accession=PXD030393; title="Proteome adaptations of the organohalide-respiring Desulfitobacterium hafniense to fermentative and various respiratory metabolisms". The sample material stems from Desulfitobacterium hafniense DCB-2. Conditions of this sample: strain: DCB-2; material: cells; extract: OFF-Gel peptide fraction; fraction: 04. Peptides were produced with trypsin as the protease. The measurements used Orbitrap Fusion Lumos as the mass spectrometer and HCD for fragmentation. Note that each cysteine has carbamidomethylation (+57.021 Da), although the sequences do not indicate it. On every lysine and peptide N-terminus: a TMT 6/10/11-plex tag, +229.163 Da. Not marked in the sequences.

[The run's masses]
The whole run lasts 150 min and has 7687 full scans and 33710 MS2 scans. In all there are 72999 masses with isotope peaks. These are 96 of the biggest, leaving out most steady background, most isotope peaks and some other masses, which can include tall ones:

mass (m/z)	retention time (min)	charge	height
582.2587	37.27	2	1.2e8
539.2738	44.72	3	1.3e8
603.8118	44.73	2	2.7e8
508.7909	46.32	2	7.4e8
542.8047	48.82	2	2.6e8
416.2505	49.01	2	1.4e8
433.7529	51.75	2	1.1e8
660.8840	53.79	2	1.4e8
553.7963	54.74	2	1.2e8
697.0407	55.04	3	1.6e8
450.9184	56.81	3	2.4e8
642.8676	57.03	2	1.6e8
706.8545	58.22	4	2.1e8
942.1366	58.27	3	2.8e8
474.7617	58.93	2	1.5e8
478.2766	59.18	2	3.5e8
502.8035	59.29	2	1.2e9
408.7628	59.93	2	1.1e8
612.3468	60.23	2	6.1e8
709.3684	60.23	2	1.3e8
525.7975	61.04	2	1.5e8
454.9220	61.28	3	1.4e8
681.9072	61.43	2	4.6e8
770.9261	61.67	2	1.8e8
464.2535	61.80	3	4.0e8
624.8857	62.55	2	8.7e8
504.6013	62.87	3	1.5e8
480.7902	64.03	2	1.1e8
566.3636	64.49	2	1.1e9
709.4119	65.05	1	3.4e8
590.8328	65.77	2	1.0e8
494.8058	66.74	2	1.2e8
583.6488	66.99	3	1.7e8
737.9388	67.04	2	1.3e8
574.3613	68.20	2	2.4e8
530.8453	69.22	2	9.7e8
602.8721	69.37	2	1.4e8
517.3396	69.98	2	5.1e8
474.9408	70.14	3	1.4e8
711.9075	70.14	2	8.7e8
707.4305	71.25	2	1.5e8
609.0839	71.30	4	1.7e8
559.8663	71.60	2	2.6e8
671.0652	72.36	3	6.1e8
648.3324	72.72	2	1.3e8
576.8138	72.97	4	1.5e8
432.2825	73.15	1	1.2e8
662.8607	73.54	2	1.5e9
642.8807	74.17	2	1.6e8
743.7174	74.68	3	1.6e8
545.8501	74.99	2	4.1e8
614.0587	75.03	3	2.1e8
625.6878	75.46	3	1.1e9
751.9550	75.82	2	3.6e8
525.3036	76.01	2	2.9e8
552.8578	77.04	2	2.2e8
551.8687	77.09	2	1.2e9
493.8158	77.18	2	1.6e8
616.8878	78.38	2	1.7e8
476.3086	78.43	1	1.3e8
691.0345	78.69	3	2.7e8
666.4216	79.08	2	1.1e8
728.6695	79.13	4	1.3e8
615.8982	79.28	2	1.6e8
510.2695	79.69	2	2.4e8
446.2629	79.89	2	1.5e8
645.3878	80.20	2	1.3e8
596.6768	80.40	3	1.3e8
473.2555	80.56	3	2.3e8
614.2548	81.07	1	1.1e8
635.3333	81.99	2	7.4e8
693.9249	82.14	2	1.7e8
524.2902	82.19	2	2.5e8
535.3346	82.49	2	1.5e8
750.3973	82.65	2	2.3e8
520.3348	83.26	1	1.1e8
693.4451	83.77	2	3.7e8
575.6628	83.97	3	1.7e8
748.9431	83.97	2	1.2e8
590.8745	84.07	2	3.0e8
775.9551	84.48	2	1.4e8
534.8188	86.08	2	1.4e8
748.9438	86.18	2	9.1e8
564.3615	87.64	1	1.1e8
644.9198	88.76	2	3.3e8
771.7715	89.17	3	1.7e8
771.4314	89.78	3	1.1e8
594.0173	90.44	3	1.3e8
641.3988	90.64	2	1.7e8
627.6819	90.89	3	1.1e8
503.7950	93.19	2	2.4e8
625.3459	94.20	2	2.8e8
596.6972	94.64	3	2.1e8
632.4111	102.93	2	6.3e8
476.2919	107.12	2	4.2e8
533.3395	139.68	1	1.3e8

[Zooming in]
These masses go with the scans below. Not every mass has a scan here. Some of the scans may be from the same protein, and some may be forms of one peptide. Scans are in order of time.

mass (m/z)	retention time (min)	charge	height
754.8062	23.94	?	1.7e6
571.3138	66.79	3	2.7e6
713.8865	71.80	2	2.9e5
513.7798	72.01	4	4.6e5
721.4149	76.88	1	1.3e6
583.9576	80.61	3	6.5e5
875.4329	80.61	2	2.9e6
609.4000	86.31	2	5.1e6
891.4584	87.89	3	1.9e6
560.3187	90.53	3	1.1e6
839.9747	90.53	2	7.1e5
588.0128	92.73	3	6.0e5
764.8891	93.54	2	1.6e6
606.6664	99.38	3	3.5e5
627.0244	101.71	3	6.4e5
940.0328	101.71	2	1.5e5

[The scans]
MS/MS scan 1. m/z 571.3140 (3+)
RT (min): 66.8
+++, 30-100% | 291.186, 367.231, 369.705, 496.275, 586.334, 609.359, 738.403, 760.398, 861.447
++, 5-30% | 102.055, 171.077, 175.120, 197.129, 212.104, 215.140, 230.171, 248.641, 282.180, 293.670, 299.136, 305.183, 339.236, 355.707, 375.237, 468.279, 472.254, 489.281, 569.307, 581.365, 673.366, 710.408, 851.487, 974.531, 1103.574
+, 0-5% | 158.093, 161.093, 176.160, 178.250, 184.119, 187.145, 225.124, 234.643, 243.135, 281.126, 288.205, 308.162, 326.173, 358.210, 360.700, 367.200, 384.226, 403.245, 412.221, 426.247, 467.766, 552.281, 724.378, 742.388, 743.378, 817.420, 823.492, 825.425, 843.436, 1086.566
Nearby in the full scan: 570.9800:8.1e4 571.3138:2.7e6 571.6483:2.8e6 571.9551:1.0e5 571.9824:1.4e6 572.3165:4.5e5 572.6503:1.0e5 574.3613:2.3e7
Fragment ions:
102.055 Imm-E
158.093 y1-NH3
175.120 y1
184.119 b1++
187.145 internal-IT-CO
197.129 internal-IT-H2O
212.104 internal-PN
215.140 internal-IT
225.124 internal-EI-H2O
230.171 intact tag
243.135 internal-EI
248.641 b2++
281.126 internal-SPN-H2O
288.205 y2
293.670 y5++
299.136 internal-SPN
305.183 b3++
339.236 a1
358.210 y3-NH3
360.700 b4-H2O++
367.231 b1
369.705 b4++
375.237 y3
412.221 internal-PNSL
426.247 b5++
467.766 b6-H2O++
468.279 a2
472.254 y4-NH3
489.281 y4
496.275 b2
569.307 y5-NH3
581.365 a3
586.334 y5
609.359 b3
673.366 y6
710.408 a4
738.403 b4
742.388 y7-H2O
743.378 y7-NH3
760.398 y7
823.492 a5
843.436 y8-H2O
851.487 b5
861.447 y8
974.531 y9
1103.574 y10
Possible identities:
1. HEIEITSSPNSLR (prob. 0.99)
Source protein: Uncharacterized protein (Dhaf_4042, B8FT36)

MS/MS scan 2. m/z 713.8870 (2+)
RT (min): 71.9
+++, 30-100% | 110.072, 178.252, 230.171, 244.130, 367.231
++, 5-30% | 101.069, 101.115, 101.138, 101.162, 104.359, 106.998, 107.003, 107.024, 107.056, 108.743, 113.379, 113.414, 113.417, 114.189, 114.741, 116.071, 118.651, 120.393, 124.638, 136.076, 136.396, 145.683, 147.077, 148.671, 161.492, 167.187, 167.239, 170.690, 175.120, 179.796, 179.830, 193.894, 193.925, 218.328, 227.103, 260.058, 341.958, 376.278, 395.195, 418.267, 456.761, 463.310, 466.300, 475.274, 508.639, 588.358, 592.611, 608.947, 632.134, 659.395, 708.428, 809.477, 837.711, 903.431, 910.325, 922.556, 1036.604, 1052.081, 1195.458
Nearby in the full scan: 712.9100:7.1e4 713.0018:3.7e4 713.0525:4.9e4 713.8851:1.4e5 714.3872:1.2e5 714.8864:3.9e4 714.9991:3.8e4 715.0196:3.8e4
Fragment ions:
110.072 Imm-H
147.077 y1
227.103 y2-NH3
230.171 intact tag
244.130 y2
367.231 b1
466.300 b2
708.428 b4
809.477 b5
922.556 b6
1036.604 b7
Possible identities:
1. HVLETLNM[Oxidation]PQ (prob. 0.99)
Source protein: Methyltransferase FkbM family (Dhaf_4179, B8FTU5)

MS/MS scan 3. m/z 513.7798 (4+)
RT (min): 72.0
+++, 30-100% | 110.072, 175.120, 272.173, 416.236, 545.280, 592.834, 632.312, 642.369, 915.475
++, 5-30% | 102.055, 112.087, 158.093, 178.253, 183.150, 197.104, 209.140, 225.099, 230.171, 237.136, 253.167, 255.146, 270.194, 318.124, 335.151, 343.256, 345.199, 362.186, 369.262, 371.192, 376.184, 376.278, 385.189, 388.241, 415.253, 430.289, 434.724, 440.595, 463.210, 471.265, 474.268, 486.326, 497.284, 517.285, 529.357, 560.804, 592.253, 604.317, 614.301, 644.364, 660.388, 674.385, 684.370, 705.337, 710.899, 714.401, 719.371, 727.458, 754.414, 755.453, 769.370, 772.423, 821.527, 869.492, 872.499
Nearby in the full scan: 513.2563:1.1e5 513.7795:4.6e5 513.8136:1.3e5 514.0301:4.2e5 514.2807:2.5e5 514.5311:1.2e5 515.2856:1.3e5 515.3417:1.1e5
Fragment ions:
102.055 Imm-E
110.072 Imm-H
112.087 Imm-R-NH3
158.093 y1-NH3
175.120 y1
197.104 internal-SH-CO
209.140 internal-HV-CO
225.099 internal-SH
230.171 intact tag
237.136 internal-HV
270.194 internal-LR
318.124 y2-NH3
335.151 y2
345.199 b1
369.262 internal-VLR
371.192 internal-LEQ
376.184 b5-H2O++
385.189 b5++
388.241 a2
416.236 b2
434.724 b6++
463.210 y3
474.268 y11+++
517.285 a3
545.280 b3
560.804 b8-NH3++
592.253 y4
592.834 y9++
604.317 a4
614.301 b4-H2O
632.312 b4
642.369 y10++
674.385 b10++
705.337 y5
710.899 y11++
754.414 y12++
769.370 b5
915.475 y7
Possible identities:
1. DAESHVLRPILEQCR (prob. 0.99)
Source protein: Ribosomal protein L7AE family protein (Dhaf_0416, B8G1W0)

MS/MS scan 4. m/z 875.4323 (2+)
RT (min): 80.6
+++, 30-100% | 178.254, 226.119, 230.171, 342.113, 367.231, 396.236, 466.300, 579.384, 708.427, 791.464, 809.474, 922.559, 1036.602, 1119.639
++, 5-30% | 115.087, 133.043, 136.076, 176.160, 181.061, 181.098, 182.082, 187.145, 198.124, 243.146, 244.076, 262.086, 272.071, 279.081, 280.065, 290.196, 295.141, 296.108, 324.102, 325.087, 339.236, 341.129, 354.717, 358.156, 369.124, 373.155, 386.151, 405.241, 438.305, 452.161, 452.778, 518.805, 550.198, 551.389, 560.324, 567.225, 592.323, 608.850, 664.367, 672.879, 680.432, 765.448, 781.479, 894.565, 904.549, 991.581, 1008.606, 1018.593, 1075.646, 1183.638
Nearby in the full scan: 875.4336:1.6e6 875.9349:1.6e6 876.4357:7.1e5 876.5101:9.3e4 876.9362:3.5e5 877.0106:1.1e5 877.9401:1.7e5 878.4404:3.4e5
Against scan 2, the neutral mass is about 323.09 Da heavier. The peaks in common include scan 2's b1, b2, b4, b5, b6 and b7. Shifted by that mass: scan 2's y2 to 567.225 (y4 here).
Fragment ions:
133.043 Imm-C(cam)
136.076 Imm-Y
182.082 y1
198.124 internal-PQ-CO
226.119 internal-PQ
230.171 intact tag
262.086 internal-NM[Oxidation]
324.102 y2-H2O
339.236 a1
342.113 y2
367.231 b1
373.155 internal-M[Oxidation]PQ
386.151 internal-PQC
438.305 a2
452.161 y3-H2O
452.778 b6-H2O++
466.300 b2
518.805 b7++
550.198 y4-NH3
551.389 a3
567.225 y4
579.384 b3
592.323 b8++
680.432 a4
708.427 b4
781.479 a5
791.464 b5-H2O
809.474 b5
894.565 a6
904.549 b6-H2O
922.559 b6
1008.606 a7
1018.593 b7-H2O
1036.602 b7
1119.639 b8-CH4SO
1183.638 b8
Possible identities:
1. HVLETLNM[Oxidation]PQCY (prob. 0.99)
Source protein: Methyltransferase FkbM family (Dhaf_4179, B8FTU5)

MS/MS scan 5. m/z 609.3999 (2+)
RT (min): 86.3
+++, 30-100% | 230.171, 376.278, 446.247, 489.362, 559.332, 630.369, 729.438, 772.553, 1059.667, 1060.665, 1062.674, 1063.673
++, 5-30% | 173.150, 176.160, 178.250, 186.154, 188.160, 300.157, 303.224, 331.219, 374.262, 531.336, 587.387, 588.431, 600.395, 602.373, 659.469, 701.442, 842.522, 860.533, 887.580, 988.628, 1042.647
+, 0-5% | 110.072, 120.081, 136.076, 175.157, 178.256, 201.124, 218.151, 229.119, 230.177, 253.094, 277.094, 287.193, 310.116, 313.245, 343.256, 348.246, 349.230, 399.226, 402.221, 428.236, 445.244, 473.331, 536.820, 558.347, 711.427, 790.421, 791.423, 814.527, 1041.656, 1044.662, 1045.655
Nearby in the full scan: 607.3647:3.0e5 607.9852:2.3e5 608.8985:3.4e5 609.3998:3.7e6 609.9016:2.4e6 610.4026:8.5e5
Fragment ions:
201.124 internal-DL-CO
229.119 internal-DL
230.171 intact tag
300.157 internal-DLA
303.224 a1
331.219 b1
376.278 y1
399.226 internal-DLAV
428.236 b2-H2O
446.247 b2
489.362 y2
531.336 a3
559.332 b3
588.431 y3
600.395 precursor-H2O++
602.373 a4
630.369 b4
659.469 y4
701.442 a5
711.427 b5-H2O
729.438 b5
772.553 y5
814.527 a6
842.522 b6
887.580 y6
Possible identities:
1. TDLAVLK (prob. 0.90)
2. TDIAVLK (prob. 0.05)
Source protein: 2-alkenal reductase (Dhaf_4915, B8G0H3)

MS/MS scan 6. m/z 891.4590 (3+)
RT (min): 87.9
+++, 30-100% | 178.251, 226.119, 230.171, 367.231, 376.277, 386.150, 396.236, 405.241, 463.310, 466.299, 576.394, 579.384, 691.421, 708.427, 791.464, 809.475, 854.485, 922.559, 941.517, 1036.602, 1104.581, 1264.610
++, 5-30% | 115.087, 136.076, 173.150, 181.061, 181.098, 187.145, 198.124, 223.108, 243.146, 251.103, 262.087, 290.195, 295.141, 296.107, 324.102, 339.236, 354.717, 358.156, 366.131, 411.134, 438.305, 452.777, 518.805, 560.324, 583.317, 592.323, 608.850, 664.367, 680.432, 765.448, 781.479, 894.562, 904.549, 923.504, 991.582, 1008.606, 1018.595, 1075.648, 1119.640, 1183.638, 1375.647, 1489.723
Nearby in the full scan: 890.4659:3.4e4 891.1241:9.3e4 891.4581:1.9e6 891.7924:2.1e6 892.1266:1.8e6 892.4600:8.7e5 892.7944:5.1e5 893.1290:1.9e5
Relative to scan 4, this peptide measures about 922.51 Da heavier. Shared peaks include that scan's b3, b4, b5, b6, b7, b7++, b8 and b8++. Shifted by that mass: scan 4's y1 to 1104.581 (y7 here), y2 to 1264.610 (y8 here), y4 to 1489.723 (y10 here).
Fragment ions:
136.076 Imm-Y
198.124 internal-PQ-CO
223.108 internal-YS-CO
226.119 internal-PQ
230.171 intact tag
251.103 internal-YS
262.087 internal-NM[Oxidation]
290.195 b3++
296.107 internal-CY-CO
324.102 internal-CY
339.236 a1
354.717 b4++
366.131 internal-SYD
367.231 b1
376.277 y1
386.150 internal-PQC
396.236 b5-H2O++
405.241 b5++
411.134 internal-CYS
438.305 a2
452.777 b6-H2O++
463.310 y2
466.299 b2
518.805 b7++
576.394 y3
579.384 b3
583.317 b8-H2O++
592.323 b8++
680.432 a4
691.421 y4
708.427 b4
781.479 a5
791.464 b5-H2O
809.475 b5
854.485 y5
894.562 a6
904.549 b6-H2O
922.559 b6
923.504 y6-H2O
941.517 y6
1008.606 a7
1018.595 b7-H2O
1036.602 b7
1104.581 y7
1119.640 b8-CH4SO
1183.638 b8
1264.610 y8
1375.647 y9-NH3
1489.723 y10
Possible identities:
1. HVLETLNM[Oxidation]PQCYSYDLSK (prob. 0.99)
Source protein: Methyltransferase FkbM family (Dhaf_4179, B8FTU5)

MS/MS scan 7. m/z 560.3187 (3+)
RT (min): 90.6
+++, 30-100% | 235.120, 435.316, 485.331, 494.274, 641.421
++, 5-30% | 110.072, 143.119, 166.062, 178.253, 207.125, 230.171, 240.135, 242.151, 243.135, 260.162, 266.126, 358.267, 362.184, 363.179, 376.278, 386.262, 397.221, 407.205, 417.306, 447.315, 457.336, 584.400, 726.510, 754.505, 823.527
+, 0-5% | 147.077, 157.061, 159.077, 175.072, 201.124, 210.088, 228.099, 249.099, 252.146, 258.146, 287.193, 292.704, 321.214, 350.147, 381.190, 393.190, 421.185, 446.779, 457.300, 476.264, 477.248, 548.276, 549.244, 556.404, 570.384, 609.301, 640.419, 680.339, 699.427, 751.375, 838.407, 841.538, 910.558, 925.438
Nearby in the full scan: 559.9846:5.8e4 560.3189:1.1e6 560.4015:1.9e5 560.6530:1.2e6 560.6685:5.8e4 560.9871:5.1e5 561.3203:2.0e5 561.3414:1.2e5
Fragment ions:
110.072 Imm-H
147.077 internal-SS-CO
157.061 internal-SS-H2O
159.077 internal-SA
175.072 internal-SS
201.124 internal-LS
207.125 internal-PH-CO
230.171 intact tag
235.120 internal-PH
240.135 internal-GLS-H2O
242.151 y2-H2O
243.135 y2-NH3
258.146 internal-GLS
260.162 y2
266.126 internal-HQ
287.193 b1
350.147 internal-DPH
358.267 a2
363.179 internal-PHQ
386.262 b2
397.221 y3
421.185 internal-ADPH
457.336 a3
476.264 y4-H2O
477.248 y4-NH3
485.331 b3
494.274 y4
548.276 y11++
556.404 a4
584.400 b4
609.301 y5
641.421 b5
680.339 y6
726.510 a6
751.375 y7
754.505 b6
823.527 b7-H2O
838.407 y8
841.538 b7
910.558 b8-H2O
925.438 y9
Possible identities:
1. GVVVGLSSAADPHQL (prob. 0.99)
Source protein: Uncharacterized protein (Dhaf_4042, B8FT36)

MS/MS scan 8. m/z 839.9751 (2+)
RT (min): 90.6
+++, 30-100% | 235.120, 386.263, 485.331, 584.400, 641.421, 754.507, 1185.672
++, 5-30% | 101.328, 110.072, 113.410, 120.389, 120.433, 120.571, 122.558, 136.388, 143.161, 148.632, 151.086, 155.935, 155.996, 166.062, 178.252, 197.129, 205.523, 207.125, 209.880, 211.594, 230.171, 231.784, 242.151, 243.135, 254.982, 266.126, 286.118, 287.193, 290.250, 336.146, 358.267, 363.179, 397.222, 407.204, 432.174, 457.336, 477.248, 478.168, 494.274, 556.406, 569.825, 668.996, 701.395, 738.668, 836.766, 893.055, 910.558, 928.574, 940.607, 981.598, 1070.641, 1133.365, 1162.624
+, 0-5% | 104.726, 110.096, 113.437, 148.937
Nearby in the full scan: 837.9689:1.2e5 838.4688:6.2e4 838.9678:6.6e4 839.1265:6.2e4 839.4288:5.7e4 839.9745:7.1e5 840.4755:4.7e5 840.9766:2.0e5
The same neutral mass as scan 7, at another charge and at about the same time. The peaks in common include scan 7's b1, b2, b3, b4, b5, b6, y3 and y4.
Fragment ions:
110.072 Imm-H
207.125 internal-PH-CO
230.171 intact tag
235.120 internal-PH
242.151 y2-H2O
243.135 y2-NH3
266.126 internal-HQ
287.193 b1
358.267 a2
363.179 internal-PHQ
386.263 b2
397.222 y3
457.336 a3
477.248 y4-NH3
485.331 b3
494.274 y4
556.406 a4
584.400 b4
641.421 b5
701.395 b13-H2O++
754.507 b6
910.558 b8-H2O
928.574 b8
981.598 b9-H2O
1070.641 b10
1185.672 b11
Possible identities:
1. GVVVGLSSAADPHQL (prob. 0.99)
Source protein: Uncharacterized protein (Dhaf_4042, B8FT36)

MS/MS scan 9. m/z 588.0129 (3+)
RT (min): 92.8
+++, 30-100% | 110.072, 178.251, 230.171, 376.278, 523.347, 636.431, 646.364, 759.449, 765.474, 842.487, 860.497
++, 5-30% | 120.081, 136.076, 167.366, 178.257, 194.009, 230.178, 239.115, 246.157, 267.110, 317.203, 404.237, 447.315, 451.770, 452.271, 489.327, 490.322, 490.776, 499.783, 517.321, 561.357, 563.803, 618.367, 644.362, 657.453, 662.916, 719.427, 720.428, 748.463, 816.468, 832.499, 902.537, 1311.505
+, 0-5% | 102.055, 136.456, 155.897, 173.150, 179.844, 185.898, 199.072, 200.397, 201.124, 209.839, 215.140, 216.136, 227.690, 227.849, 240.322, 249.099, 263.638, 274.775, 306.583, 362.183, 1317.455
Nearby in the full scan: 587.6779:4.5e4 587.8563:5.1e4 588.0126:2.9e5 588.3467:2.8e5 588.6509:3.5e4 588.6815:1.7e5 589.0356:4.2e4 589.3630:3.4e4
Fragment ions:
102.055 Imm-E
110.072 Imm-H
120.081 Imm-F
201.124 internal-SL
215.140 internal-LT
230.171 intact tag
239.115 internal-TH
249.099 internal-HE-H2O
267.110 internal-HE
317.203 b1
376.278 y1
404.237 b2
451.770 y5++
489.327 a3
517.321 b3
523.347 y2
563.803 b8++
618.367 a4
636.431 y3
646.364 b4
759.449 b5
765.474 y4
832.499 a6
842.487 b6-H2O
860.497 b6
902.537 y5
Possible identities:
1. SSLELTHELFK (prob. 0.99)
Source protein: 2-alkenal reductase (Dhaf_4915, B8G0H3)

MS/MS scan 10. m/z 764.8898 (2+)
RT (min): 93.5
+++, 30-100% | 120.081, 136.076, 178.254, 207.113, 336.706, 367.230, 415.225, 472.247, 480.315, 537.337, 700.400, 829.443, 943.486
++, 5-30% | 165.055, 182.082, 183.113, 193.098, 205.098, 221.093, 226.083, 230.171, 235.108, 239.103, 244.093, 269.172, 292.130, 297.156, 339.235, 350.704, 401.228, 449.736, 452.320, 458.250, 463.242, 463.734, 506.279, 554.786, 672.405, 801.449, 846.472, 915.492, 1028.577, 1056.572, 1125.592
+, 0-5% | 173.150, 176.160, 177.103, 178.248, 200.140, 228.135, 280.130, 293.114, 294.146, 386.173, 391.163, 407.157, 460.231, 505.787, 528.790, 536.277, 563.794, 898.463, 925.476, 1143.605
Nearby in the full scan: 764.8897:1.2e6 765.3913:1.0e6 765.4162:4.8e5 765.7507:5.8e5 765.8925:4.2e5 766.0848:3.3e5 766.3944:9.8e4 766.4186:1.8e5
Fragment ions:
120.081 Imm-F
136.076 Imm-Y
177.103 internal-FG-CO
182.082 y1
200.140 internal-NI-CO
205.098 internal-FG
207.113 internal-SF-CO
221.093 y2-H2O
226.083 internal-EN-H2O
228.135 internal-NI
230.171 intact tag
235.108 internal-SF
239.103 y2
244.093 internal-EN
292.130 internal-SFG
293.114 internal-YE
339.235 a1
367.230 b1
386.173 y3
407.157 internal-YEN
415.225 b5++
452.320 a2
463.242 b6-H2O++
463.734 b6-NH3++
472.247 b6++
480.315 b2
528.790 b7++
537.337 b3
563.794 b8-NH3++
672.405 a4
700.400 b4
801.449 a5
829.443 b5
915.492 a6
925.476 b6-H2O
943.486 b6
1028.577 a7
1056.572 b7
1125.592 b8-H2O
1143.605 b8
Possible identities:
1. HLGYENISFGY (prob. 0.99)
Source protein: Methyltransferase FkbM family (Dhaf_4179, B8FTU5)

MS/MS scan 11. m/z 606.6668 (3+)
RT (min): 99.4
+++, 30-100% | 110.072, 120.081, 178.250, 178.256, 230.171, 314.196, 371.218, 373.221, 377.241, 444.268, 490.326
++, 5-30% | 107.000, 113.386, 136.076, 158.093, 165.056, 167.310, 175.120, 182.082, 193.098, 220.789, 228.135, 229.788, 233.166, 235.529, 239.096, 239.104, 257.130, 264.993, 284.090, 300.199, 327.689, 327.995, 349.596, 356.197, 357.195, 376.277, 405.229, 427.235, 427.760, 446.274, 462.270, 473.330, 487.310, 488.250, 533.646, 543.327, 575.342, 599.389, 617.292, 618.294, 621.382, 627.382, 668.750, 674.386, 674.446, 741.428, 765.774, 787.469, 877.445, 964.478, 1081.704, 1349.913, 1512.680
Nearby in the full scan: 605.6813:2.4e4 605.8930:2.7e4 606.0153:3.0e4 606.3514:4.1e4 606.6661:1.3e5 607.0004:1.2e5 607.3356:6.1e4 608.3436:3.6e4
Fragment ions:
110.072 Imm-H
120.081 Imm-F
158.093 y1-NH3
175.120 y1
228.135 internal-NL
230.171 intact tag
314.196 b3++
356.197 y3-NH3
371.218 b4++
373.221 y3
377.241 b1
427.760 b5++
462.270 b6-H2O++
488.250 y4
490.326 b2
599.389 a3
617.292 y5
627.382 b3
741.428 b4
877.445 y7
964.478 y8
Possible identities:
1. FLHNLSFIEDPTR (prob. 0.99)
Source protein: Polynucleotide adenylyltransferase region (Dhaf_3428, B8FPL4)

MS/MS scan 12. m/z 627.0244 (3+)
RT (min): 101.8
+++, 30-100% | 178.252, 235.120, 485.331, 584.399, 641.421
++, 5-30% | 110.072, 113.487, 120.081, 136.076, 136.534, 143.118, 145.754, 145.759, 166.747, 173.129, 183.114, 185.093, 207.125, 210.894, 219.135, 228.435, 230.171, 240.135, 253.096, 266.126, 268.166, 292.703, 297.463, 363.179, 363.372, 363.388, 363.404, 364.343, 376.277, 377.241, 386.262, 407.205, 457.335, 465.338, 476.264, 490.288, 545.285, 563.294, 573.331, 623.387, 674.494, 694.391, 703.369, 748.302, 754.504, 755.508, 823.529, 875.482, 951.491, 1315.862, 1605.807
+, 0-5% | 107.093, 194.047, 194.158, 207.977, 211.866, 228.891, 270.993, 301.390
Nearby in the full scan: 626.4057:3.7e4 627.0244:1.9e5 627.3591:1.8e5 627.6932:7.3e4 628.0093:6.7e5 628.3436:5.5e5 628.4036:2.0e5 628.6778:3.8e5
Compared with scan 8, the neutral mass is about 200.12 Da heavier. Recurring here: that scan's b2, b3, b4, b5 and b6. Moved by the same mass: scan 8's y4 to 694.391 (y6 here).
Fragment ions:
110.072 Imm-H
219.135 y2
230.171 intact tag
363.179 internal-PHQ
386.262 b2
457.335 a3
476.264 internal-PHQL
485.331 b3
563.294 internal-PHQLS
584.399 b4
641.421 b5
694.391 y6
754.504 b6
823.529 b7-H2O
951.491 y9
Possible identities:
1. GVVVGLSSAADPHQLSL (prob. 0.99)
Source protein: Uncharacterized protein (Dhaf_4042, B8FT36)

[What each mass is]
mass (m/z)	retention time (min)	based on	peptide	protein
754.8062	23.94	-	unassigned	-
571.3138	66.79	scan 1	HEIEITSSPNSLR	Uncharacterized protein (B8FT36)
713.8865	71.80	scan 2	HVLETLNM[Oxidation]PQ	Methyltransferase FkbM family (B8FTU5)
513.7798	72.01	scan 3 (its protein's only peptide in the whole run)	DAESHVLRPILEQCR	Ribosomal protein L7AE family protein (B8G1W0) (rests on one peptide)
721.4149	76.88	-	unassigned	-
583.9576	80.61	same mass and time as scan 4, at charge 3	HVLETLNM[Oxidation]PQCY	Methyltransferase FkbM family (B8FTU5)
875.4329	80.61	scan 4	HVLETLNM[Oxidation]PQCY	Methyltransferase FkbM family (B8FTU5)
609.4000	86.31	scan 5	TDLAVLK	2-alkenal reductase (B8G0H3)
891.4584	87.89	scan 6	HVLETLNM[Oxidation]PQCYSYDLSK	Methyltransferase FkbM family (B8FTU5)
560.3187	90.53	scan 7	GVVVGLSSAADPHQL	Uncharacterized protein (B8FT36)
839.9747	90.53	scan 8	GVVVGLSSAADPHQL	Uncharacterized protein (B8FT36)
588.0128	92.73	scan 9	SSLELTHELFK	2-alkenal reductase (B8G0H3)
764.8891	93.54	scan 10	HLGYENISFGY	Methyltransferase FkbM family (B8FTU5)
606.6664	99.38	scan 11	FLHNLSFIEDPTR	Polynucleotide adenylyltransferase region (B8FPL4)
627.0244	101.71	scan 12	GVVVGLSSAADPHQLSL	Uncharacterized protein (B8FT36)
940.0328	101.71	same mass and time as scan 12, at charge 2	GVVVGLSSAADPHQLSL	Uncharacterized protein (B8FT36)

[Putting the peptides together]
- Scans 1, 7, 8 and 12: 3 peptides of Uncharacterized protein (Dhaf_4042, B8FT36). These scans cover residues 35-47 and 93-109 of its 155 residues.
- Scans 2, 4, 6 and 10: 4 peptides of Methyltransferase FkbM family (Dhaf_4179, B8FTU5). These scans cover residues 9-26 and 117-127 of its 397 residues.
- Scans 5 and 9: 2 peptides of 2-alkenal reductase (Dhaf_4915, B8G0H3). These scans cover residues 159-165 and 345-355 of its 385 residues.